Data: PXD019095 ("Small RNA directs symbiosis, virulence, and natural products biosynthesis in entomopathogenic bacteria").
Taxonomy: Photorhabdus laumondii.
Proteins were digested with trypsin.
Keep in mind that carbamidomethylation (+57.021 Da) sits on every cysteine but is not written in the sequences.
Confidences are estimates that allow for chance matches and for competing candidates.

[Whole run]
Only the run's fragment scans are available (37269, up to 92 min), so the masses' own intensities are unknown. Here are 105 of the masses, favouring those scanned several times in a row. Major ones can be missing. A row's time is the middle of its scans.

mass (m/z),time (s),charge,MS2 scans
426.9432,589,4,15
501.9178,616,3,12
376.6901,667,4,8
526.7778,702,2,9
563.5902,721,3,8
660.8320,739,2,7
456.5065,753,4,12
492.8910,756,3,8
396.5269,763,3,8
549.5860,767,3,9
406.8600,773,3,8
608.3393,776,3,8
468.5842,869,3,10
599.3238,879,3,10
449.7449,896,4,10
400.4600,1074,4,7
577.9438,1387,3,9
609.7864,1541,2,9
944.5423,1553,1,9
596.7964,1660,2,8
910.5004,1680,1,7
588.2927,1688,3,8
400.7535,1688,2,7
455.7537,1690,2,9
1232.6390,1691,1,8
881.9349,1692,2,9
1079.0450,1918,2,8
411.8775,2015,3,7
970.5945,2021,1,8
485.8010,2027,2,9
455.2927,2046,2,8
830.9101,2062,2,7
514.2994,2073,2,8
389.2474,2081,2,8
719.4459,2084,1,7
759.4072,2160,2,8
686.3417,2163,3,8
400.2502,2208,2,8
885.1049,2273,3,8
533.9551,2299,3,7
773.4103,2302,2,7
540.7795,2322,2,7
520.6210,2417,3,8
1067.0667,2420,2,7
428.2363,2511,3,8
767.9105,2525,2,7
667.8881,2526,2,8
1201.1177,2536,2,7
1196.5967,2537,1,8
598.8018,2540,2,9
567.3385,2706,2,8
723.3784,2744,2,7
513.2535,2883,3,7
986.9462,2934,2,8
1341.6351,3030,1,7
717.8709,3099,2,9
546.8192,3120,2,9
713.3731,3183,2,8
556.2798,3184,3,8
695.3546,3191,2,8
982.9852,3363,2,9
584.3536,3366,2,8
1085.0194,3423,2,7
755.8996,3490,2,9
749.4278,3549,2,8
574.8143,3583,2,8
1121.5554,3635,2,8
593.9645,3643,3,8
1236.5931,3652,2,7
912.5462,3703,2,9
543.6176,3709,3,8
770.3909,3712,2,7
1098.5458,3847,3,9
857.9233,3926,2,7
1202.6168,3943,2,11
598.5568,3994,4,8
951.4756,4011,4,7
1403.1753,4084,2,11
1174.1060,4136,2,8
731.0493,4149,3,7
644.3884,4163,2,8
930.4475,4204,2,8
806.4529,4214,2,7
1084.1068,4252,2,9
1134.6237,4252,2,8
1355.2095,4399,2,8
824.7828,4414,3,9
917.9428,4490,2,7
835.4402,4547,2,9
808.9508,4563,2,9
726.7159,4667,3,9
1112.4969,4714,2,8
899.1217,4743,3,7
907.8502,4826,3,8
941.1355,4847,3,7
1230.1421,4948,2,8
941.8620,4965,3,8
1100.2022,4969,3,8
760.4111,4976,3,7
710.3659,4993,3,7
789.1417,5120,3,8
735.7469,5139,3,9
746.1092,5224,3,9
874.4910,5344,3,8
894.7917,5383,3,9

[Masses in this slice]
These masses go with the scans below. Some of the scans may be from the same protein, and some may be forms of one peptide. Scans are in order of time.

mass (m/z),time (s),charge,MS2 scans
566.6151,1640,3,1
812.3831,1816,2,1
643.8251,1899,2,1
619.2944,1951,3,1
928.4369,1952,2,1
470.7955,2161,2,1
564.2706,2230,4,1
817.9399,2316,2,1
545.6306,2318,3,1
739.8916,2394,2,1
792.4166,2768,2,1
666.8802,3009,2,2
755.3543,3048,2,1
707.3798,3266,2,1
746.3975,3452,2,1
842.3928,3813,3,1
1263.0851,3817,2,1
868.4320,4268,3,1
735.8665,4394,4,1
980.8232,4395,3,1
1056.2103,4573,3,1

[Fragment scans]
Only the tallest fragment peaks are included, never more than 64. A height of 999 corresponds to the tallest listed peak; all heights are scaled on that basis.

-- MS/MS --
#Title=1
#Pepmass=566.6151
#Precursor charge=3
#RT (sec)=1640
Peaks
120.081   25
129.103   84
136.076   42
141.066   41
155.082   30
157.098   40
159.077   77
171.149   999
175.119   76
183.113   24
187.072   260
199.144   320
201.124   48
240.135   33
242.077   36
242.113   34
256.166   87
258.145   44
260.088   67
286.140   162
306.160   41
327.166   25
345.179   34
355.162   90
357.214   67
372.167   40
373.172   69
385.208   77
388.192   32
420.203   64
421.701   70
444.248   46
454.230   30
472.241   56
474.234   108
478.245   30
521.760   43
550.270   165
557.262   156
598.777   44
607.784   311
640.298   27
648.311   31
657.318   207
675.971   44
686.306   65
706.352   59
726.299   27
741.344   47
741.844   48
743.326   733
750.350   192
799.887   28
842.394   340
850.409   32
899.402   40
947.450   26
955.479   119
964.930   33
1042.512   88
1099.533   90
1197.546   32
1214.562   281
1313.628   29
Proposed sequence: VVGEVN(deam)GSLVGEHNMR - 0.99
Source protein: UDP-N-acetylmuramate--L-alanyl-gamma-D-glutamyl-meso-2,6-diaminoheptandioate ligase (mpl, A0A6L9JSV4)
Ion assignments:
m/z 129.103: internal-VG-CO
m/z 157.098: internal-VG
m/z 159.077: internal-GE-CO
m/z 171.149: a_2
m/z 175.119: y_1
m/z 183.113: internal-SL-H2O
m/z 187.072: internal-GE
m/z 199.144: b_2
m/z 201.124: internal-SL
m/z 240.135: internal-GSL-H2O
m/z 242.077: internal-N(deam)GS-H2O
m/z 256.166: b_3
m/z 258.145: internal-GSL
m/z 260.088: internal-N(deam)GS
m/z 286.140: internal-VGE
m/z 306.160: y_2
m/z 357.214: a_4
m/z 372.167: y_6^2
m/z 373.172: internal-N(deam)GSL
m/z 385.208: b_4
m/z 420.203: y_3
m/z 421.701: y_7^2
m/z 478.245: y_8^2
m/z 521.760: y_9^2
m/z 550.270: y_10^2
m/z 557.262: y_4
m/z 598.777: y_11-H2O^2
m/z 607.784: y_11^2
m/z 648.311: y_12-H2O^2
m/z 657.318: y_12^2
m/z 686.306: y_5
m/z 726.299: y_6-NH3
m/z 741.344: y_14-H2O^2
m/z 741.844: y_14-NH3^2
m/z 743.326: y_6
m/z 750.350: y_14^2
m/z 799.887: y_15^2
m/z 842.394: y_7
m/z 1042.512: y_9
m/z 1099.533: y_10
m/z 1214.562: y_11
m/z 1313.628: y_12

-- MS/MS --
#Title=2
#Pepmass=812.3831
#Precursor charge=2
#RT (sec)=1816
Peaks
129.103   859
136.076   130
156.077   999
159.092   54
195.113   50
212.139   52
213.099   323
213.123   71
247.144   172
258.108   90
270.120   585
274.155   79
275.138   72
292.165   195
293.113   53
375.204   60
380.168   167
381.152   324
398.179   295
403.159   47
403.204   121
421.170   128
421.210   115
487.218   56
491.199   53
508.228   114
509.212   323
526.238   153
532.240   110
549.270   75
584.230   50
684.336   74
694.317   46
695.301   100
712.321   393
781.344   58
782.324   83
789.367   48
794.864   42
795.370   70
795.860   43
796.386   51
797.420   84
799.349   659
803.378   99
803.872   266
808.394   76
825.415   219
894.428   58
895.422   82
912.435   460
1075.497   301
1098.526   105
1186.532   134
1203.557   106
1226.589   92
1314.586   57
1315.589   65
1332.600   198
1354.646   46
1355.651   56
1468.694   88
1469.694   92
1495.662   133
Proposed sequence: KYEQYLSWQQGGH - 0.99
Source protein: Flagella biosynthesis regulatory protein FliZ (fliZ, A0A6L9JH51)
Ion assignments:
m/z 136.076: Imm-Y
m/z 156.077: y_1
m/z 159.092: Imm-W
m/z 213.099: y_2
m/z 258.108: internal-EQ
m/z 270.120: y_3
m/z 274.155: b_2-H2O
m/z 275.138: b_2-NH3
m/z 292.165: b_2
m/z 293.113: internal-YE
m/z 380.168: y_4-H2O
m/z 381.152: y_4-NH3
m/z 398.179: y_4
m/z 403.159: internal-YEQ-H2O
m/z 421.170: internal-YEQ
m/z 421.210: b_3
m/z 509.212: y_5-NH3
m/z 526.238: y_5
m/z 532.240: b_4-NH3
m/z 549.270: b_4
m/z 584.230: internal-YEQY
m/z 694.317: b_5-H2O
m/z 695.301: b_5-NH3
m/z 781.344: y_7-H2O
m/z 782.324: y_7-NH3
m/z 797.420: a_6
m/z 799.349: y_7
m/z 803.378: p-H2O^2
m/z 803.872: p-NH3^2
m/z 808.394: b_6-NH3
m/z 825.415: b_6
m/z 895.422: b_7-NH3
m/z 1075.497: y_9
m/z 1098.526: b_8
m/z 1186.532: y_10-NH3
m/z 1203.557: y_10
m/z 1226.589: b_9
m/z 1314.586: y_11-H2O
m/z 1315.589: y_11-H2O isotope
m/z 1332.600: y_11
m/z 1354.646: b_10
m/z 1355.651: b_10 isotope
m/z 1468.694: b_12
m/z 1469.694: b_12 isotope
m/z 1495.662: y_12

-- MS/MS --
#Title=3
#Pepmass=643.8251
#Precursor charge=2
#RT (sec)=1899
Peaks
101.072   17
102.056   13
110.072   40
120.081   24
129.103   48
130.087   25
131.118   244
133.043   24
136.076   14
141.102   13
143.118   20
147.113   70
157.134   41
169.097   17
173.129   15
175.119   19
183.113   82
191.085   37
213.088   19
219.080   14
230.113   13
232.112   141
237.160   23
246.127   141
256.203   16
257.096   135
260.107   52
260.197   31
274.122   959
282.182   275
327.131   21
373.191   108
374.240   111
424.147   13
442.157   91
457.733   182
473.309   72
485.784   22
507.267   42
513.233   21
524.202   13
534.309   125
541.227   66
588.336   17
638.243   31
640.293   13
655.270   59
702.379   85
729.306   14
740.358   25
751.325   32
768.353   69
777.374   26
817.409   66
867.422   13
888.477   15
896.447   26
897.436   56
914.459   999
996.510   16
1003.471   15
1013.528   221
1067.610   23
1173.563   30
Proposed sequence: ICVPDNDVNLK - 0.99
Source protein: UDP-N-acetylmuramate--L-alanyl-gamma-D-glutamyl-meso-2,6-diaminoheptandioate ligase (mpl, A0A6L9JSV4)
Ion assignments:
m/z 129.103: y_1-H2O
m/z 130.087: y_1-NH3
m/z 133.043: Imm-C(cam)
m/z 147.113: y_1
m/z 213.088: internal-PD
m/z 232.112: internal-CV-CO
m/z 246.127: a_2
m/z 260.107: internal-CV
m/z 260.197: y_2
m/z 274.122: b_2
m/z 327.131: internal-PDN
m/z 373.191: b_3
m/z 374.240: y_3
m/z 442.157: internal-PDND
m/z 457.733: y_8^2
m/z 473.309: y_4
m/z 507.267: y_9^2
m/z 541.227: internal-PDNDV
m/z 588.336: y_5
m/z 655.270: internal-PDNDVN
m/z 702.379: y_6
m/z 817.409: y_7
m/z 896.447: y_8-H2O
m/z 897.436: y_8-NH3
m/z 914.459: y_8
m/z 996.510: y_9-NH3
m/z 1013.528: y_9
m/z 1173.563: y_10

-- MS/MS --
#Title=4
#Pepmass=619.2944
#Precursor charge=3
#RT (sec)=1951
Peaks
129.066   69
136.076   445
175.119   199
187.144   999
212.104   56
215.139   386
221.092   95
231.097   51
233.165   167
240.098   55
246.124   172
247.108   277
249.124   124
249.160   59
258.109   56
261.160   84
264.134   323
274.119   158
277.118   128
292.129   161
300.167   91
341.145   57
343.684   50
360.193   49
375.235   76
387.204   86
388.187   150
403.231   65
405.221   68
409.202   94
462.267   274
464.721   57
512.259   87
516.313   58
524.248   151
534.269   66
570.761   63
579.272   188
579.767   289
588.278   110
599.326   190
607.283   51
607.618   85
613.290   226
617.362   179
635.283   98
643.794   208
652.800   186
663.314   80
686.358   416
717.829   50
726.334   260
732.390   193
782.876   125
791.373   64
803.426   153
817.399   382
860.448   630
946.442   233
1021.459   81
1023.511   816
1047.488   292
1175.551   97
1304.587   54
Proposed sequence: QYLFEQTEMSHSTVR - 0.99
Source protein: Flagella biosynthesis regulatory protein FliZ (fliZ, A0A6L9JH51)
Ion assignments:
m/z 136.076: Imm-Y
m/z 175.119: y_1
m/z 231.097: internal-TE
m/z 233.165: internal-LF-CO
m/z 240.098: internal-EQ-H2O
m/z 249.124: internal-FE-CO
m/z 258.109: internal-EQ
m/z 261.160: internal-LF
m/z 264.134: a_2
m/z 274.119: b_2-H2O
m/z 277.118: internal-FE
m/z 292.129: b_2
m/z 300.167: y_5^2
m/z 343.684: y_6^2
m/z 375.235: y_3
m/z 387.204: b_3-H2O
m/z 388.187: b_3-NH3
m/z 409.202: y_7^2
m/z 462.267: y_4
m/z 464.721: y_8-H2O^2
m/z 524.248: y_9^2
m/z 534.269: b_4-H2O
m/z 579.272: y_10-H2O^2
m/z 579.767: y_10-NH3^2
m/z 588.278: y_10^2
m/z 599.326: y_5
m/z 613.290: p-H2O^3
m/z 643.794: y_11-H2O^2
m/z 652.800: y_11^2
m/z 663.314: b_5-H2O
m/z 686.358: y_6
m/z 726.334: y_12^2
m/z 782.876: y_13^2
m/z 791.373: b_6-H2O
m/z 817.399: y_7
m/z 946.442: y_8
m/z 1021.459: b_8-H2O
m/z 1047.488: y_9
m/z 1175.551: y_10
m/z 1304.587: y_11
Another precursor seems to contribute: TLYGADTIVER, 2+, precursor 619.33. Ions: b_2 215.139, y_3 403.231, y_4 516.313, y_5 617.362, y_6 732.390, y_7 803.426, y_8 860.448, y_9 1023.511

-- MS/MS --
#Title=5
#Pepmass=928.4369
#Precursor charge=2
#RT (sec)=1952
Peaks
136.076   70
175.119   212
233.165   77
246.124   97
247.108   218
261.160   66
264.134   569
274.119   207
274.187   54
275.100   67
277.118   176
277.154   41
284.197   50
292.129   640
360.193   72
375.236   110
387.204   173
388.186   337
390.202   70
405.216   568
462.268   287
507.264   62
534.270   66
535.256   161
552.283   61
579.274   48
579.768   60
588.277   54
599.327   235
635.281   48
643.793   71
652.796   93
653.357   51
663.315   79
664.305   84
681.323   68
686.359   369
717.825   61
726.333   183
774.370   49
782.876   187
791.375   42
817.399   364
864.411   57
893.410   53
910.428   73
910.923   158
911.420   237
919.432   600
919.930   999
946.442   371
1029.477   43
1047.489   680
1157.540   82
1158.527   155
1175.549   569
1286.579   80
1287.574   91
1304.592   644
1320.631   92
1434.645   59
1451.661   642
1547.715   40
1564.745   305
The same neutral mass as scan 4, at another charge and at about the same time. Recurring here: scan 4's y_8, y_9, y_10, y_10^2, y_11, y_11^2, y_12^2 and y_13^2.
Proposed sequence: QYLFEQTEMSHSTVR - 0.99
Source protein: Flagella biosynthesis regulatory protein FliZ (fliZ, A0A6L9JH51)
Ion assignments:
m/z 136.076: Imm-Y
m/z 175.119: y_1
m/z 233.165: internal-LF-CO
m/z 261.160: internal-LF
m/z 264.134: a_2
m/z 274.119: b_2-H2O
m/z 274.187: y_2
m/z 275.100: b_2-NH3
m/z 277.118: internal-FE
m/z 277.154: internal-YL
m/z 292.129: b_2
m/z 375.236: y_3
m/z 387.204: b_3-H2O
m/z 388.186: b_3-NH3
m/z 390.202: internal-LFE
m/z 405.216: b_3
m/z 462.268: y_4
m/z 534.270: b_4-H2O
m/z 535.256: b_4-NH3
m/z 552.283: b_4
m/z 579.274: y_10-H2O^2
m/z 579.768: y_10-NH3^2
m/z 588.277: y_10^2
m/z 599.327: y_5
m/z 643.793: y_11-H2O^2
m/z 652.796: y_11^2
m/z 663.315: b_5-H2O
m/z 664.305: b_5-NH3
m/z 681.323: b_5
m/z 686.359: y_6
m/z 717.825: y_12-NH3^2
m/z 726.333: y_12^2
m/z 774.370: y_13-NH3^2
m/z 782.876: y_13^2
m/z 791.375: b_6-H2O
m/z 817.399: y_7
m/z 864.411: y_14^2
m/z 893.410: b_7-NH3
m/z 910.428: b_7
m/z 919.432: p-H2O^2
m/z 919.930: p-NH3^2
m/z 946.442: y_8
m/z 1029.477: y_9-H2O
m/z 1047.489: y_9
m/z 1157.540: y_10-H2O
m/z 1158.527: y_10-NH3
m/z 1175.549: y_10
m/z 1286.579: y_11-H2O
m/z 1287.574: y_11-NH3
m/z 1304.592: y_11
m/z 1434.645: y_12-NH3
m/z 1451.661: y_12
m/z 1547.715: y_13-NH3
m/z 1564.745: y_13

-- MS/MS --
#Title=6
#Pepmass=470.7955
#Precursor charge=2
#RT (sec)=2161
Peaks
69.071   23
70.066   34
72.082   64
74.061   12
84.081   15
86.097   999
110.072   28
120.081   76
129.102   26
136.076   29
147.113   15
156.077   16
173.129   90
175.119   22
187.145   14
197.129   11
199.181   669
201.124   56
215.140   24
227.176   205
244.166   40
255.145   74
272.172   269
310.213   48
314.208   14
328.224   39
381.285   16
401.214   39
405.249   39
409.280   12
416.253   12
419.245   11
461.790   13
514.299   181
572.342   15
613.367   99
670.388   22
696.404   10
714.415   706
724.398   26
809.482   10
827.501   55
Proposed sequence: IITVLEPR - 0.99
Source protein: UDP-N-acetylmuramate--L-alanyl-gamma-D-glutamyl-meso-2,6-diaminoheptandioate ligase (mpl, A0A6L9JSV4)
Ion assignments:
m/z 70.066: Imm-P
m/z 72.082: Imm-V
m/z 74.061: Imm-T
m/z 86.097: Imm-L/I
m/z 173.129: internal-TV-CO
m/z 175.119: y_1
m/z 187.145: internal-IT-CO
m/z 197.129: internal-IT-H2O
m/z 199.181: a_2
m/z 201.124: internal-TV
m/z 215.140: internal-IT
m/z 227.176: b_2
m/z 255.145: y_2-NH3
m/z 272.172: y_2
m/z 310.213: b_3-H2O
m/z 314.208: internal-ITV
m/z 328.224: b_3
m/z 401.214: y_3
m/z 405.249: y_7-H2O^2
m/z 409.280: b_4-H2O
m/z 461.790: p-H2O^2
m/z 514.299: y_4
m/z 613.367: y_5
m/z 696.404: y_6-H2O
m/z 714.415: y_6
m/z 809.482: y_7-H2O
m/z 827.501: y_7

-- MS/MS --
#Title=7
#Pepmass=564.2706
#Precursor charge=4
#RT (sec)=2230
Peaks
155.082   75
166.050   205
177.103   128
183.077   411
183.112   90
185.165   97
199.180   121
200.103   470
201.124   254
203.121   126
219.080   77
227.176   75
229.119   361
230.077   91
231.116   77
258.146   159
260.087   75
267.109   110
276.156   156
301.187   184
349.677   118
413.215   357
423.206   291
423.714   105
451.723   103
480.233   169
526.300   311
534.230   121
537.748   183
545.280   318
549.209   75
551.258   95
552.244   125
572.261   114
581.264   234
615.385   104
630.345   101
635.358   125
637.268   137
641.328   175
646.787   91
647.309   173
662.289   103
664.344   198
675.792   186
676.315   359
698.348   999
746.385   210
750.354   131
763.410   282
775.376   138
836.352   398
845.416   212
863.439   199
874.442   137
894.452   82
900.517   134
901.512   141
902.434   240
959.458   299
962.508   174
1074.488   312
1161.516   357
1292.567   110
Proposed sequence: AQQGDHILVMSN(deam)GGFGDIHEK - 0.99
Source protein: UDP-N-acetylmuramate--L-alanyl-gamma-D-glutamyl-meso-2,6-diaminoheptandioate ligase (mpl, A0A6L9JSV4)
Ion assignments:
m/z 183.077: b_2-NH3
m/z 199.180: internal-IL-CO
m/z 200.103: b_2
m/z 201.124: internal-DI-CO
m/z 203.121: internal-VM-CO
m/z 219.080: internal-MS
m/z 227.176: internal-IL
m/z 229.119: internal-DI
m/z 230.077: internal-N(deam)GG
m/z 231.116: internal-VM
m/z 258.146: y_2-H2O
m/z 260.087: internal-SN(deam)G
m/z 267.109: internal-HE
m/z 276.156: y_2
m/z 349.677: y_6^2
m/z 413.215: y_3
m/z 423.206: internal-GDHI
m/z 423.714: b_8-NH3^2
m/z 451.723: y_8^2
m/z 480.233: y_9^2
m/z 526.300: y_4
m/z 537.748: y_10^2
m/z 572.261: y_11-H2O^2
m/z 581.264: y_11^2
m/z 637.268: b_6
m/z 641.328: y_5
m/z 646.787: y_12^2
m/z 698.348: y_6
m/z 750.354: b_7
m/z 845.416: y_7
m/z 863.439: b_8
m/z 902.434: y_8
m/z 959.458: y_9
m/z 962.508: b_9
m/z 1074.488: y_10
m/z 1161.516: y_11
m/z 1292.567: y_12

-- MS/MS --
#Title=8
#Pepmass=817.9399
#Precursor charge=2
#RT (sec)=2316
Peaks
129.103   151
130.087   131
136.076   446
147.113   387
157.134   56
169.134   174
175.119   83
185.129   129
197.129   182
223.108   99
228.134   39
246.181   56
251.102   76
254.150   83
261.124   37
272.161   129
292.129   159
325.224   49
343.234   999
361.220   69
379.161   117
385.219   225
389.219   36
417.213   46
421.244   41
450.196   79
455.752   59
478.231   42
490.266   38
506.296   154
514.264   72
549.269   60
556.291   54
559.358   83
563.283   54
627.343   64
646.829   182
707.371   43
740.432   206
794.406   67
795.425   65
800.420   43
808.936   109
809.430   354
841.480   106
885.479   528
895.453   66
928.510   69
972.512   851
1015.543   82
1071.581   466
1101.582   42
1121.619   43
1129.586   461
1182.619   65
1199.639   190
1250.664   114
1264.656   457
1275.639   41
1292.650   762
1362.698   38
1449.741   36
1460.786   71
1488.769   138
Proposed sequence: RLDELLTSSNYPVK - 0.99
Source protein: Flagella biosynthesis regulatory protein FliZ (fliZ, A0A6L9JH51)
Ion assignments:
m/z 129.103: y_1-H2O
m/z 130.087: y_1-NH3
m/z 136.076: Imm-Y
m/z 147.113: y_1
m/z 169.134: internal-PV-CO
m/z 197.129: internal-PV
m/z 246.181: y_2
m/z 261.124: internal-YP
m/z 325.224: y_3-H2O
m/z 343.234: y_3
m/z 385.219: b_3
m/z 421.244: b_7^2
m/z 455.752: b_8-H2O^2
m/z 506.296: y_4
m/z 514.264: b_4
m/z 556.291: b_10-H2O^2
m/z 627.343: b_5
m/z 646.829: b_11^2
m/z 707.371: y_6
m/z 740.432: b_6
m/z 794.406: y_7
m/z 808.936: p-H2O^2
m/z 809.430: p-NH3^2
m/z 841.480: b_7
m/z 895.453: y_8
m/z 928.510: b_8
m/z 1015.543: b_9
m/z 1101.582: a_10
m/z 1121.619: y_10
m/z 1129.586: b_10
m/z 1250.664: y_11
m/z 1264.656: a_11
m/z 1292.650: b_11
m/z 1460.786: a_13
m/z 1488.769: b_13

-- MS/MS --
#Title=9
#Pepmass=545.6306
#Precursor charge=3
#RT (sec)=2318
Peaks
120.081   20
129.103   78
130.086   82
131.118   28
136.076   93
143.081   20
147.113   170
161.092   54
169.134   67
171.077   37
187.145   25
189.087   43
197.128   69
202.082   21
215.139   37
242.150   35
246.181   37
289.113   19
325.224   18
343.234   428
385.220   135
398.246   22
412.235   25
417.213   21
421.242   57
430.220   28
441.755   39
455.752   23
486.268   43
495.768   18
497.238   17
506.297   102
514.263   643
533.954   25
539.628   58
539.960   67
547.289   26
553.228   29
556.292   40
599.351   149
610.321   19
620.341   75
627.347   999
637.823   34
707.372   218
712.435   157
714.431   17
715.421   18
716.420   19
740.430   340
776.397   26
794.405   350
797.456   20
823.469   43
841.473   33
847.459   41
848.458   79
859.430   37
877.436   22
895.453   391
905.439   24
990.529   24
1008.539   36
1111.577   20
The same neutral mass as scan 8, at another charge and at about the same time. Shared peaks include that scan's b_7^2, y_1, y_2, y_3, y_4, y_6, y_7 and y_8.
Proposed sequence: RLDELLTSSNYPVK - 0.99
Source protein: Flagella biosynthesis regulatory protein FliZ (fliZ, A0A6L9JH51)
Ion assignments:
m/z 129.103: y_1-H2O
m/z 130.086: y_1-NH3
m/z 136.076: Imm-Y
m/z 147.113: y_1
m/z 161.092: internal-TS-CO
m/z 169.134: internal-PV-CO
m/z 171.077: internal-TS-H2O
m/z 187.145: internal-LT-CO
m/z 189.087: internal-TS
m/z 197.128: internal-PV
m/z 202.082: internal-SN
m/z 215.139: internal-LT
m/z 246.181: y_2
m/z 289.113: internal-SSN
m/z 325.224: y_3-H2O
m/z 343.234: y_3
m/z 385.220: b_3
m/z 412.235: b_7-H2O^2
m/z 421.242: b_7^2
m/z 455.752: b_8-H2O^2
m/z 486.268: a_4
m/z 495.768: y_9-H2O^2
m/z 497.238: b_4-NH3
m/z 506.297: y_4
m/z 514.263: b_4
m/z 539.628: p-H2O^3
m/z 539.960: p-H2O^3 isotope
m/z 556.292: b_10-H2O^2
m/z 599.351: a_5
m/z 610.321: b_5-NH3
m/z 620.341: y_5
m/z 627.347: b_5
m/z 637.823: b_11-H2O^2
m/z 707.372: y_6
m/z 712.435: a_6
m/z 740.430: b_6
m/z 776.397: y_7-H2O
m/z 794.405: y_7
m/z 823.469: b_7-H2O
m/z 841.473: b_7
m/z 877.436: y_8-H2O
m/z 895.453: y_8
m/z 990.529: y_9-H2O
m/z 1008.539: y_9
m/z 1111.577: b_10-H2O

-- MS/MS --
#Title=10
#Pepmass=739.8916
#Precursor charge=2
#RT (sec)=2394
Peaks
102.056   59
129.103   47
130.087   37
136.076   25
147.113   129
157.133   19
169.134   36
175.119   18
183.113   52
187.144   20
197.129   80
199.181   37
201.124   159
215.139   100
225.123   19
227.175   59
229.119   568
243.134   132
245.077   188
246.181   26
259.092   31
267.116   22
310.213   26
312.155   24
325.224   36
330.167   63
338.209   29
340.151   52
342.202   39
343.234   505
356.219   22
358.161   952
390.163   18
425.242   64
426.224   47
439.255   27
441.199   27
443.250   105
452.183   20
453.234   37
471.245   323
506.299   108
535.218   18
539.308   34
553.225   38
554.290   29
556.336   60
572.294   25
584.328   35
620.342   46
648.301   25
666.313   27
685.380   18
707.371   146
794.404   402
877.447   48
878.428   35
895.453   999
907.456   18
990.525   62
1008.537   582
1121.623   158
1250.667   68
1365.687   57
Compared with scan 8, this peptide measures about 156.10 Da lighter. Recurring here: that scan's y_2, y_3, y_4, y_6, y_7, y_8, y_10 and y_11. Moved by the same mass: that scan's b_3 to 229.119 (b_2 here), b_4 to 358.161 (b_3 here), b_5 to 471.245 (b_4 here), b_6 to 584.328 (b_5 here), b_7 to 685.380 (b_6 here).
Proposed sequence: LDELLTSSNYPVK - 0.99
Source protein: Flagella biosynthesis regulatory protein FliZ (fliZ, A0A6L9JH51)
Ion assignments:
m/z 102.056: Imm-E
m/z 129.103: y_1-H2O
m/z 130.087: y_1-NH3
m/z 136.076: Imm-Y
m/z 147.113: y_1
m/z 169.134: internal-PV-CO
m/z 187.144: internal-LT-CO
m/z 197.129: internal-PV
m/z 199.181: internal-LL-CO
m/z 201.124: a_2
m/z 215.139: internal-LT
m/z 225.123: internal-EL-H2O
m/z 227.175: internal-LL
m/z 229.119: b_2
m/z 243.134: internal-EL
m/z 245.077: internal-DE
m/z 246.181: y_2
m/z 325.224: y_3-H2O
m/z 330.167: a_3
m/z 338.209: internal-ELL-H2O
m/z 340.151: b_3-H2O
m/z 343.234: y_3
m/z 356.219: internal-ELL
m/z 358.161: b_3
m/z 390.163: internal-TSSN
m/z 443.250: a_4
m/z 452.183: internal-SSNY
m/z 453.234: b_4-H2O
m/z 471.245: b_4
m/z 506.299: y_4
m/z 556.336: a_5
m/z 584.328: b_5
m/z 620.342: y_5
m/z 685.380: b_6
m/z 707.371: y_6
m/z 794.404: y_7
m/z 877.447: y_8-H2O
m/z 878.428: y_8-NH3
m/z 895.453: y_8
m/z 990.525: y_9-H2O
m/z 1008.537: y_9
m/z 1121.623: y_10
m/z 1250.667: y_11
m/z 1365.687: y_12

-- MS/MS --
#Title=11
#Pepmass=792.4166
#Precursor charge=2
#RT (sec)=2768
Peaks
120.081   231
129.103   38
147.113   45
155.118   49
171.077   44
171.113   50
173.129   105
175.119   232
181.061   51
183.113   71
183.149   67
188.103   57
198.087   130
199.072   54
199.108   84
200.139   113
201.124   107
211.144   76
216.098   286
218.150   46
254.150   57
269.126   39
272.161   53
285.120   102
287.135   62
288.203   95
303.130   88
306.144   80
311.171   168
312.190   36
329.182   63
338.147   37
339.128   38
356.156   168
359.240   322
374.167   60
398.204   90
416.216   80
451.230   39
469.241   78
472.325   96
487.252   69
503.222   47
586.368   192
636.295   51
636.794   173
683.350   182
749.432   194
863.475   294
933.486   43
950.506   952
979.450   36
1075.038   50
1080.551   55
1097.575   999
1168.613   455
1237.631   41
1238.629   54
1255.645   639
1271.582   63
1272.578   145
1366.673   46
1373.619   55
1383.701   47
Proposed sequence: LSQSAFSNYNIALR - 0.99
Source protein: Flagella biosynthesis regulatory protein FliZ (fliZ, A0A6L9JH51)
Ion assignments:
m/z 120.081: Imm-F
m/z 173.129: a_2
m/z 175.119: y_1
m/z 183.113: b_2-H2O
m/z 188.103: internal-SQ-CO
m/z 198.087: internal-SQ-H2O
m/z 201.124: b_2
m/z 216.098: internal-SQ
m/z 269.126: internal-QSA-H2O
m/z 285.120: internal-SQS-H2O
m/z 287.135: internal-QSA
m/z 288.203: y_2
m/z 303.130: internal-SQS
m/z 306.144: internal-SAF
m/z 311.171: b_3-H2O
m/z 329.182: b_3
m/z 359.240: y_3
m/z 374.167: internal-SQSA
m/z 398.204: b_4-H2O
m/z 416.216: b_4
m/z 469.241: b_5-H2O
m/z 472.325: y_4
m/z 487.252: b_5
m/z 586.368: y_5
m/z 683.350: y_12-H2O^2
m/z 749.432: y_6
m/z 863.475: y_7
m/z 933.486: y_8-NH3
m/z 950.506: y_8
m/z 1080.551: y_9-NH3
m/z 1097.575: y_9
m/z 1168.613: y_10
m/z 1237.631: y_11-H2O
m/z 1238.629: y_11-NH3
m/z 1255.645: y_11
m/z 1366.673: y_12-NH3
m/z 1383.701: y_12

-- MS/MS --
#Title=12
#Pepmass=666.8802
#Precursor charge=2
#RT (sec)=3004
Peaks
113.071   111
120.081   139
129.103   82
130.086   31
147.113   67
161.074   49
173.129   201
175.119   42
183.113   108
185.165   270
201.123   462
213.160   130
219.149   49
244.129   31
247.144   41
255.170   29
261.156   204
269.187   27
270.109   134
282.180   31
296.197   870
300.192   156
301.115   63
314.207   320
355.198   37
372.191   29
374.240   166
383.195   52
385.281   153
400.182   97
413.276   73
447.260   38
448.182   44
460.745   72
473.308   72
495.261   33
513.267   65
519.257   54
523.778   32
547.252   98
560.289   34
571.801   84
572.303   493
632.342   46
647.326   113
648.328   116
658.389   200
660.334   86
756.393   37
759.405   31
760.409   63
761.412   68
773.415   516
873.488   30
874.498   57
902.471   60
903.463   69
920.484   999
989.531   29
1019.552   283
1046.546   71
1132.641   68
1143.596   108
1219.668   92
Proposed sequence: ISLVFN(deam)GQVINK - 0.99
Source protein: Flagella biosynthesis regulatory protein FliZ (fliZ, A0A6L9JH51)
Ion assignments:
m/z 120.081: Imm-F
m/z 129.103: y_1-H2O
m/z 130.086: y_1-NH3
m/z 147.113: y_1
m/z 173.129: a_2
m/z 183.113: b_2-H2O
m/z 185.165: internal-LV-CO
m/z 201.123: b_2
m/z 213.160: internal-LV
m/z 219.149: internal-VF-CO
m/z 244.129: y_2-NH3
m/z 247.144: internal-VF
m/z 261.156: y_2
m/z 282.180: internal-SLV-H2O
m/z 296.197: b_3-H2O
m/z 300.192: internal-SLV
m/z 301.115: internal-N(deam)GQ
m/z 314.207: b_3
m/z 374.240: y_3
m/z 385.281: a_4
m/z 400.182: internal-N(deam)GQV
m/z 413.276: b_4
m/z 447.260: internal-SLVF
m/z 448.182: internal-FN(deam)GQ
m/z 460.745: y_8^2
m/z 473.308: y_4
m/z 658.389: y_6
m/z 756.393: y_7-NH3
m/z 773.415: y_7
m/z 903.463: y_8-NH3
m/z 920.484: y_8
m/z 1019.552: y_9
m/z 1132.641: y_10
m/z 1219.668: y_11

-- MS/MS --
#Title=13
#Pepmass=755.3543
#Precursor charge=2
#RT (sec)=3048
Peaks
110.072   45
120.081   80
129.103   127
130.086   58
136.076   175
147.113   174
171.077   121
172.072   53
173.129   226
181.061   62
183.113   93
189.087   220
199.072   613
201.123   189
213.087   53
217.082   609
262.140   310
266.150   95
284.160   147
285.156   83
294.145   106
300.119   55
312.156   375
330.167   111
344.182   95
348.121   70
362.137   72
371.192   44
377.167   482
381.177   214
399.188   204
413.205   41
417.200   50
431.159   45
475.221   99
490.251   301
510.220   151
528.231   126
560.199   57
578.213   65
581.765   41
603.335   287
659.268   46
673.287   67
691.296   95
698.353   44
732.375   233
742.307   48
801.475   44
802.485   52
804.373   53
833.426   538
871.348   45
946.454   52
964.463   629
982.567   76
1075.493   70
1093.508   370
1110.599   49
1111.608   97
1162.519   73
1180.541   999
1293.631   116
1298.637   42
Proposed sequence: ESISEMTELIDDK - 0.99
Source protein: Flagella biosynthesis regulatory protein FliZ (fliZ, A0A6L9JH51)
Ion assignments:
m/z 129.103: y_1-H2O
m/z 130.086: y_1-NH3
m/z 147.113: y_1
m/z 173.129: internal-SI-CO
m/z 183.113: internal-SI-H2O
m/z 189.087: a_2
m/z 199.072: b_2-H2O
m/z 201.123: internal-SI
m/z 217.082: b_2
m/z 262.140: y_2
m/z 312.156: b_3-H2O
m/z 330.167: b_3
m/z 344.182: internal-TEL
m/z 348.121: internal-SEM
m/z 362.137: internal-EMT
m/z 377.167: y_3
m/z 399.188: b_4-H2O
m/z 417.200: b_4
m/z 475.221: internal-MTEL
m/z 490.251: y_4
m/z 528.231: b_5-H2O
m/z 581.765: y_10-H2O^2
m/z 603.335: y_5
m/z 659.268: b_6-H2O
m/z 732.375: y_6
m/z 833.426: y_7
m/z 946.454: y_8-H2O
m/z 964.463: y_8
m/z 1075.493: y_9-H2O
m/z 1093.508: y_9
m/z 1180.541: y_10
m/z 1293.631: y_11

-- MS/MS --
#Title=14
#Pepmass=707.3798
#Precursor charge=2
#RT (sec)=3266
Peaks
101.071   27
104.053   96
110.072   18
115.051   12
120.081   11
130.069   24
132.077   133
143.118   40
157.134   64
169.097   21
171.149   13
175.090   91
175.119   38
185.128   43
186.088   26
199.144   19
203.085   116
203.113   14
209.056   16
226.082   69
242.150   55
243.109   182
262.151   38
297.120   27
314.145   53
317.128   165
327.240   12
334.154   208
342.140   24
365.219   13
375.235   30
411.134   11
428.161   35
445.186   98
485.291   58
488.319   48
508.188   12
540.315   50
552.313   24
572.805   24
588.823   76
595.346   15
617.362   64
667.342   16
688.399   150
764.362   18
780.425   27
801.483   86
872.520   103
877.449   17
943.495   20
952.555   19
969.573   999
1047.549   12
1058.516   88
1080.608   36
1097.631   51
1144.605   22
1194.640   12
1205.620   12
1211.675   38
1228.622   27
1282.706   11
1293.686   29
Proposed sequence: unknown

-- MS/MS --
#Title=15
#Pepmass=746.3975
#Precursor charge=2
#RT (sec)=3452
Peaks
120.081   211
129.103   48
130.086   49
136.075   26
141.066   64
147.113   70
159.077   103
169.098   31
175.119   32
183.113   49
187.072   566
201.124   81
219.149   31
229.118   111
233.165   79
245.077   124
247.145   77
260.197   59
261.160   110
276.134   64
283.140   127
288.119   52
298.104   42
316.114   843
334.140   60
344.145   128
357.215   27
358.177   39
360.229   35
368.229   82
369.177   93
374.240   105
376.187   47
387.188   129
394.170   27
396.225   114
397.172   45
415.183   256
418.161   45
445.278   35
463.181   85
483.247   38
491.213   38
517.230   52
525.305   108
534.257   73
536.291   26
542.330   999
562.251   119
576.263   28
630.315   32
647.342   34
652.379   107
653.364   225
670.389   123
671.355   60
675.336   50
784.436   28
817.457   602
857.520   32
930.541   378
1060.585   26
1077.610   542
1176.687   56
Proposed sequence: ADEVFLFQPANIK - 0.99
Source protein: UDP-N-acetylmuramate--L-alanyl-gamma-D-glutamyl-meso-2,6-diaminoheptandioate ligase (mpl, A0A6L9JSV4)
Ion assignments:
m/z 120.081: Imm-F
m/z 129.103: y_1-H2O
m/z 130.086: y_1-NH3
m/z 147.113: y_1
m/z 159.077: a_2
m/z 169.098: internal-PA
m/z 187.072: b_2
m/z 201.124: internal-EV-CO
m/z 219.149: internal-VF-CO
m/z 229.118: internal-EV
m/z 233.165: internal-FL-CO
m/z 245.077: internal-DE
m/z 247.145: internal-VF
m/z 260.197: y_2
m/z 261.160: internal-FL
m/z 276.134: internal-FQ
m/z 283.140: internal-PAN
m/z 288.119: a_3
m/z 298.104: b_3-H2O
m/z 316.114: b_3
m/z 344.145: internal-DEV
m/z 357.215: y_3-NH3
m/z 358.177: internal-EVF-H2O
m/z 360.229: internal-VFL
m/z 374.240: y_3
m/z 376.187: internal-EVF
m/z 387.188: a_4
m/z 396.225: internal-PANI
m/z 397.172: b_4-H2O
m/z 415.183: b_4
m/z 445.278: y_4
m/z 491.213: internal-DEVF
m/z 525.305: y_5-NH3
m/z 534.257: a_5
m/z 536.291: internal-FLFQ
m/z 542.330: y_5
m/z 562.251: b_5
m/z 647.342: a_6
m/z 653.364: y_11^2
m/z 670.389: y_6
m/z 675.336: b_6
m/z 817.457: y_7
m/z 930.541: y_8
m/z 1060.585: y_9-NH3
m/z 1077.610: y_9
m/z 1176.687: y_10

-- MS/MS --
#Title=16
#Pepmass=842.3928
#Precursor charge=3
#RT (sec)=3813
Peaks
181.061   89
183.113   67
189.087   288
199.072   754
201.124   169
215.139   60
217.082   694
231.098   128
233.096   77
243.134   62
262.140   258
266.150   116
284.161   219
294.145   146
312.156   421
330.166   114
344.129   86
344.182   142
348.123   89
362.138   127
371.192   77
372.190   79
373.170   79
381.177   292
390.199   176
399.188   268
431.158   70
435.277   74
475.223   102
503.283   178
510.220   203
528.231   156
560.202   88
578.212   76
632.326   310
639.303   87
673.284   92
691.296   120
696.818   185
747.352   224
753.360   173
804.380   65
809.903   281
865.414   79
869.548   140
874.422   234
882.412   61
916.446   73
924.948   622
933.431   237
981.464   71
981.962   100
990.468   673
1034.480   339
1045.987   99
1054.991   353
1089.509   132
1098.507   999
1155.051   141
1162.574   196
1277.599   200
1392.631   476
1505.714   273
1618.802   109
Compared with scan 13, this peptide measures about 1015.46 Da heavier. The peaks in common include scan 13's b_2, b_3 and y_2. Moved by the same mass: scan 13's y_1 to 1162.574 (y_9 here), y_3 to 1392.631 (y_11 here), y_4 to 1505.714 (y_12 here), y_5 to 1618.802 (y_13 here).
Proposed sequence: ESISEMTELIDDKTWDELQDK - 0.99
Source protein: Flagella biosynthesis regulatory protein FliZ (fliZ, A0A6L9JH51)
Ion assignments:
m/z 183.113: internal-SI-H2O
m/z 189.087: a_2
m/z 199.072: b_2-H2O
m/z 201.124: internal-SI
m/z 215.139: internal-EL-CO
m/z 217.082: b_2
m/z 231.098: internal-TE
m/z 233.096: internal-MT
m/z 243.134: internal-EL
m/z 262.140: y_2
m/z 312.156: b_3-H2O
m/z 330.166: b_3
m/z 344.129: internal-EMT-H2O
m/z 344.182: internal-TEL
m/z 348.123: internal-SEM
m/z 362.138: internal-EMT
m/z 371.192: internal-ELQ
m/z 372.190: y_3-H2O
m/z 373.170: y_3-NH3
m/z 390.199: y_3
m/z 399.188: b_4-H2O
m/z 431.158: internal-WDE
m/z 475.223: internal-MTEL
m/z 503.283: y_4
m/z 528.231: b_5-H2O
m/z 632.326: y_5
m/z 639.303: y_10^2
m/z 696.818: y_11^2
m/z 747.352: y_6
m/z 753.360: y_12^2
m/z 809.903: y_13^2
m/z 865.414: y_14-H2O^2
m/z 874.422: y_14^2
m/z 924.948: y_15^2
m/z 933.431: y_7
m/z 981.464: y_16-H2O^2
m/z 981.962: y_16-NH3^2
m/z 990.468: y_16^2
m/z 1034.480: y_8
m/z 1045.987: y_17-H2O^2
m/z 1054.991: y_17^2
m/z 1089.509: y_18-H2O^2
m/z 1098.507: y_18^2
m/z 1155.051: y_19^2
m/z 1162.574: y_9
m/z 1277.599: y_10
m/z 1392.631: y_11
m/z 1505.714: y_12
m/z 1618.802: y_13

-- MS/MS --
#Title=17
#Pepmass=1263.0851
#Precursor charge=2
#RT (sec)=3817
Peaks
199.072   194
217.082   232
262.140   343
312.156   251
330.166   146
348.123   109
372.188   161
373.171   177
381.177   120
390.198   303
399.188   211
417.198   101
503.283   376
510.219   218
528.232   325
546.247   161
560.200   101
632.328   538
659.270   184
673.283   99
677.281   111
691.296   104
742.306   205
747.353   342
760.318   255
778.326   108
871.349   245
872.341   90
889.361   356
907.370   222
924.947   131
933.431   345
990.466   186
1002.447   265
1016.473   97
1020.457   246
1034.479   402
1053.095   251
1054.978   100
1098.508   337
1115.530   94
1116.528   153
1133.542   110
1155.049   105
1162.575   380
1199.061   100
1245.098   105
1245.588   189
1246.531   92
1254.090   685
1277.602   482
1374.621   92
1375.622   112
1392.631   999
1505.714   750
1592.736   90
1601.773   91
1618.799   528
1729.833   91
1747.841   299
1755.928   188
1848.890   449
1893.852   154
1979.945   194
Same neutral mass as scan 16, in a different charge state and at about the same time. Shared peaks include scan 16's y_10, y_11, y_12, y_13, y_15^2, y_16^2, y_18^2 and y_19^2.
Proposed sequence: ESISEMTELIDDKTWDELQDK - 0.99
Source protein: Flagella biosynthesis regulatory protein FliZ (fliZ, A0A6L9JH51)
Ion assignments:
m/z 199.072: b_2-H2O
m/z 217.082: b_2
m/z 262.140: y_2
m/z 312.156: b_3-H2O
m/z 330.166: b_3
m/z 348.123: internal-SEM
m/z 372.188: y_3-H2O
m/z 373.171: y_3-NH3
m/z 390.198: y_3
m/z 399.188: b_4-H2O
m/z 417.198: b_4
m/z 503.283: y_4
m/z 528.232: b_5-H2O
m/z 546.247: b_5
m/z 632.328: y_5
m/z 659.270: b_6-H2O
m/z 677.281: b_6
m/z 747.353: y_6
m/z 760.318: b_7-H2O
m/z 778.326: b_7
m/z 889.361: b_8-H2O
m/z 907.370: b_8
m/z 924.947: y_15^2
m/z 933.431: y_7
m/z 990.466: y_16^2
m/z 1002.447: b_9-H2O
m/z 1016.473: y_8-H2O
m/z 1020.457: b_9
m/z 1034.479: y_8
m/z 1098.508: y_18^2
m/z 1115.530: b_10-H2O
m/z 1133.542: b_10
m/z 1155.049: y_19^2
m/z 1162.575: y_9
m/z 1254.090: p-H2O^2
m/z 1277.602: y_10
m/z 1374.621: y_11-H2O
m/z 1375.622: y_11-H2O isotope
m/z 1392.631: y_11
m/z 1505.714: y_12
m/z 1592.736: b_14
m/z 1601.773: y_13-NH3
m/z 1618.799: y_13
m/z 1729.833: y_14-H2O
m/z 1747.841: y_14
m/z 1848.890: y_15
m/z 1893.852: b_16
m/z 1979.945: y_16

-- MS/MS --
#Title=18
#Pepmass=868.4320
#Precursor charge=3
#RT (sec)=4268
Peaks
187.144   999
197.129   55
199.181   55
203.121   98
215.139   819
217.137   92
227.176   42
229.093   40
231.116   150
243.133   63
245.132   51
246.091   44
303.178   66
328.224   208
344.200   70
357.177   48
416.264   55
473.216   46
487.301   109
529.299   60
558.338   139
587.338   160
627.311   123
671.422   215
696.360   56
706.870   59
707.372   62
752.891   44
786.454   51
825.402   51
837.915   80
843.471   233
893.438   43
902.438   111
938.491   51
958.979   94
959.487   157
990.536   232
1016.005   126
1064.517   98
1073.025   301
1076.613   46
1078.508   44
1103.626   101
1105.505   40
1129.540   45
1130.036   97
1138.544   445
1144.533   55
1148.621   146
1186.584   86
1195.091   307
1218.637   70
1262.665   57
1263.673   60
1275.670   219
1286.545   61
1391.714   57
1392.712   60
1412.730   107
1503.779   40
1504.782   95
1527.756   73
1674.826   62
Proposed sequence: TLIMNNLEFDHGDIFGDLAAIQR - 0.90
Source protein: UDP-N-acetylmuramate--L-alanyl-gamma-D-glutamyl-meso-2,6-diaminoheptandioate ligase (mpl, A0A6L9JSV4)
Ion assignments:
m/z 187.144: a_2
m/z 197.129: b_2-H2O
m/z 199.181: internal-LI-CO
m/z 215.139: b_2
m/z 217.137: internal-IM-CO
m/z 227.176: internal-LI
m/z 229.093: internal-NN
m/z 243.133: internal-LE
m/z 245.132: internal-IM
m/z 246.091: internal-MN
m/z 303.178: y_2
m/z 328.224: b_3
m/z 357.177: internal-NLE
m/z 416.264: y_3
m/z 473.216: internal-IMNN
m/z 487.301: y_4
m/z 558.338: y_5
m/z 671.422: y_6
m/z 706.870: y_13^2
m/z 707.372: y_13^2 isotope
m/z 786.454: y_7
m/z 837.915: y_15^2
m/z 843.471: y_8
m/z 893.438: y_16-H2O^2
m/z 902.438: y_16^2
m/z 958.979: y_17^2
m/z 959.487: y_17^2 isotope
m/z 990.536: y_9
m/z 1016.005: y_18^2
m/z 1064.517: y_19-NH3^2
m/z 1073.025: y_19^2
m/z 1103.626: y_10
m/z 1129.540: y_20-H2O^2
m/z 1130.036: y_20-NH3^2
m/z 1138.544: y_20^2
m/z 1195.091: y_21^2
m/z 1275.670: y_12
m/z 1412.730: y_13
m/z 1527.756: y_14
m/z 1674.826: y_15

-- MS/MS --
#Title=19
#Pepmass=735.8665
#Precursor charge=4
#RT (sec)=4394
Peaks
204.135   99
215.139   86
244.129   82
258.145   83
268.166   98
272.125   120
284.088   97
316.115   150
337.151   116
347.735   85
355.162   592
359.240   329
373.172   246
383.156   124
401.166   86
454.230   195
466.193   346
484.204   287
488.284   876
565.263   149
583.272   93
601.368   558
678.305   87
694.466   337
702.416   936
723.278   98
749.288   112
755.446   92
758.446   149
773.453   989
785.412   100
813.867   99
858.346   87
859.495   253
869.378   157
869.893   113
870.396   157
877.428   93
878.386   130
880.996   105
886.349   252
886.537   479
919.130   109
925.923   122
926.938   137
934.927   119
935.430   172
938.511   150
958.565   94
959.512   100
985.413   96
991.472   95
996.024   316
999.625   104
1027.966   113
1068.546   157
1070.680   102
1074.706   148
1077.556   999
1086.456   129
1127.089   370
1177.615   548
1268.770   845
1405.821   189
Proposed sequence: GEEN(deam)GVTVYDDFAHHPTAILATLEALR - 0.30; none of these - 0.70
Source protein: UDP-N-acetylmuramate--L-alanyl-gamma-D-glutamyl-meso-2,6-diaminoheptandioate ligase (mpl, A0A6L9JSV4), if the peptide is right
Ion assignments:
m/z 215.139: internal-TL
m/z 258.145: internal-GVT
m/z 272.125: internal-N(deam)GV
m/z 316.115: b_3
m/z 359.240: y_3
m/z 373.172: internal-N(deam)GVT
m/z 401.166: internal-EN(deam)GV
m/z 488.284: y_4
m/z 601.368: y_5
m/z 702.416: y_6
m/z 755.446: y_7-H2O
m/z 773.453: y_7
m/z 785.412: y_21^3
m/z 880.996: y_16^2
m/z 886.537: y_8
m/z 938.511: y_17^2
m/z 996.024: y_18^2
m/z 999.625: y_9
m/z 1027.966: b_19^2
m/z 1068.546: y_19-H2O^2
m/z 1077.556: y_19^2
m/z 1127.089: y_20^2
m/z 1177.615: y_21^2
m/z 1268.770: y_12
m/z 1405.821: y_13

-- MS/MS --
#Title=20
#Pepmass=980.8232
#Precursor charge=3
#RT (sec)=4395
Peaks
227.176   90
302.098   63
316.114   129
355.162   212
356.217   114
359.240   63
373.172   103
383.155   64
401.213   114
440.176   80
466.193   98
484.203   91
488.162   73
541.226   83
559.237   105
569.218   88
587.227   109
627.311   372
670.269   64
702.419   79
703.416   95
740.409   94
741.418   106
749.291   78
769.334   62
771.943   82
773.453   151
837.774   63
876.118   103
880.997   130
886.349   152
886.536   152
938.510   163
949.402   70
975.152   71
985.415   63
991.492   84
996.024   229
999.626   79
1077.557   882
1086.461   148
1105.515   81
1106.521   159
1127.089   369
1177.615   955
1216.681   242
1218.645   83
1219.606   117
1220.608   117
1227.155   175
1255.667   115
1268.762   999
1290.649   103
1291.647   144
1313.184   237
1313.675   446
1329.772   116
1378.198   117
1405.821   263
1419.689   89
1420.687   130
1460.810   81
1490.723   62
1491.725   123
Proposed sequence: GEEN(deam)GVTVYDDFAHHPTAILATLEALR - 0.90
Source protein: UDP-N-acetylmuramate--L-alanyl-gamma-D-glutamyl-meso-2,6-diaminoheptandioate ligase (mpl, A0A6L9JSV4)
Ion assignments:
m/z 227.176: internal-IL
m/z 302.098: internal-EN(deam)G
m/z 316.114: b_3
m/z 359.240: y_3
m/z 373.172: internal-N(deam)GVT
m/z 488.162: b_5
m/z 559.237: a_6
m/z 569.218: b_6-H2O
m/z 587.227: b_6
m/z 670.269: b_7-H2O
m/z 702.419: y_6
m/z 703.416: y_13^2
m/z 769.334: b_8-H2O
m/z 771.943: y_14^2
m/z 773.453: y_7
m/z 880.997: y_16^2
m/z 886.536: y_8
m/z 938.510: y_17^2
m/z 975.152: p-NH3^3
m/z 996.024: y_18^2
m/z 999.626: y_9
m/z 1077.557: y_19^2
m/z 1127.089: y_20^2
m/z 1177.615: y_21^2
m/z 1218.645: y_22-NH3^2
m/z 1227.155: y_22^2
m/z 1255.667: y_23^2
m/z 1268.762: y_12
m/z 1313.184: y_24^2
m/z 1313.675: y_24^2 isotope
m/z 1405.821: y_13

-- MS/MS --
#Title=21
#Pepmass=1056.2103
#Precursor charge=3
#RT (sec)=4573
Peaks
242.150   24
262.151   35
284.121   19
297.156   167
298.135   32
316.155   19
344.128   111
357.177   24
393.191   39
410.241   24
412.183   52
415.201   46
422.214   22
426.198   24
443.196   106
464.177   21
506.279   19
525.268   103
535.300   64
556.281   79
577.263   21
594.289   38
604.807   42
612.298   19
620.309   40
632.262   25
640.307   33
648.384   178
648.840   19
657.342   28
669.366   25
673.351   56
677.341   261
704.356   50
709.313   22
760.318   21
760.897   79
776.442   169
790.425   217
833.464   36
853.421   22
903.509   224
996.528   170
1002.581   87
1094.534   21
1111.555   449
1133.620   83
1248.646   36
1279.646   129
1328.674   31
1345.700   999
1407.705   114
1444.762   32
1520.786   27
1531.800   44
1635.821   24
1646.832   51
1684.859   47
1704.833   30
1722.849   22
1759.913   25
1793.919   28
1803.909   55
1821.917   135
Proposed sequence: HGINLIQGYDPAQLDSVPDMVIIGNIMSR - 0.99
Source protein: UDP-N-acetylmuramate--L-alanyl-gamma-D-glutamyl-meso-2,6-diaminoheptandioate ligase (mpl, A0A6L9JSV4)
Ion assignments:
m/z 242.150: internal-IQ
m/z 262.151: y_2
m/z 284.121: internal-DPA
m/z 297.156: internal-PAQ
m/z 298.135: internal-LDS-H2O
m/z 316.155: internal-LDS
m/z 344.128: internal-PDM
m/z 357.177: internal-QLD
m/z 393.191: y_3
m/z 410.241: internal-PAQL
m/z 412.183: internal-DPAQ
m/z 422.214: b_4
m/z 443.196: internal-VPDM
m/z 464.177: internal-QGYD
m/z 506.279: y_4
m/z 525.268: internal-PAQLD
m/z 535.300: b_5
m/z 556.281: b_10^2
m/z 604.807: b_11^2
m/z 612.298: internal-PAQLDS
m/z 648.384: b_6
m/z 669.366: internal-PDMVII
m/z 673.351: y_12^2
m/z 677.341: y_6
m/z 704.356: b_13^2
m/z 760.897: b_14^2
m/z 776.442: b_7
m/z 790.425: y_7
m/z 833.464: b_8
m/z 853.421: b_16-NH3^2
m/z 903.509: y_8
m/z 996.528: b_9
m/z 1002.581: y_9
m/z 1094.534: b_10-NH3
m/z 1111.555: b_10
m/z 1133.620: y_10
m/z 1248.646: y_11
m/z 1279.646: b_12
m/z 1328.674: y_12-NH3
m/z 1345.700: y_12
m/z 1407.705: b_13
m/z 1444.762: y_13
m/z 1520.786: b_14
m/z 1531.800: y_14
m/z 1635.821: b_15
m/z 1646.832: y_15
m/z 1704.833: b_16-H2O
m/z 1722.849: b_16
m/z 1759.913: y_16
m/z 1793.919: a_17
m/z 1803.909: b_17-H2O
m/z 1821.917: b_17

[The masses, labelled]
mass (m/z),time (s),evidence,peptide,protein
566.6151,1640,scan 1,VVGEVN(deam)GSLVGEHNMR,mpl
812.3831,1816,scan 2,KYEQYLSWQQGGH,fliZ
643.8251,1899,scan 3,ICVPDNDVNLK,mpl
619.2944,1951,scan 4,QYLFEQTEMSHSTVR,fliZ
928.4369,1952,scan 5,QYLFEQTEMSHSTVR,fliZ
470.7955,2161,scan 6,IITVLEPR,mpl
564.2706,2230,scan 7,AQQGDHILVMSN(deam)GGFGDIHEK,mpl
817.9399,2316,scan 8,RLDELLTSSNYPVK,fliZ
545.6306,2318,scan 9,RLDELLTSSNYPVK,fliZ
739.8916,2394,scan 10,LDELLTSSNYPVK,fliZ
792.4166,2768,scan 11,LSQSAFSNYNIALR,fliZ
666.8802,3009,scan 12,ISLVFN(deam)GQVINK,fliZ
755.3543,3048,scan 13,ESISEMTELIDDK,fliZ
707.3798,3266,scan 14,unlabelled,-
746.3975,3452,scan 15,ADEVFLFQPANIK,mpl
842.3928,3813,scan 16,ESISEMTELIDDKTWDELQDK,fliZ
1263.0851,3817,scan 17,ESISEMTELIDDKTWDELQDK,fliZ
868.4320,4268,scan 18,TLIMNNLEFDHGDIFGDLAAIQR,mpl
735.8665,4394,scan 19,GEEN(deam)GVTVYDDFAHHPTAILATLEALR (only a guess),"mpl, if the peptide is right"
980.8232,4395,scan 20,GEEN(deam)GVTVYDDFAHHPTAILATLEALR,mpl
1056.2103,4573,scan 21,HGINLIQGYDPAQLDSVPDMVIIGNIMSR,mpl

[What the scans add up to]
- Scans 1, 3, 6, 7, 15, 18, 20 and 21: 8 peptides of UDP-N-acetylmuramate--L-alanyl-gamma-D-glutamyl-meso-2,6-diaminoheptandioate ligase (mpl, A0A6L9JSV4). These scans cover residues 45-73, 180-202, 217-227, 267-282, 319-345, 354-361, 381-393 and 424-444 of its 456 residues. Scan 19 may belong here too.
- Scans 2, 4, 5, 8, 9, 10, 11, 12, 13, 16 and 17: 8 peptides of Flagella biosynthesis regulatory protein FliZ (fliZ, A0A6L9JH51). These scans cover residues 35-67, 94-108, 116-129 and 144-170 of its 170 residues.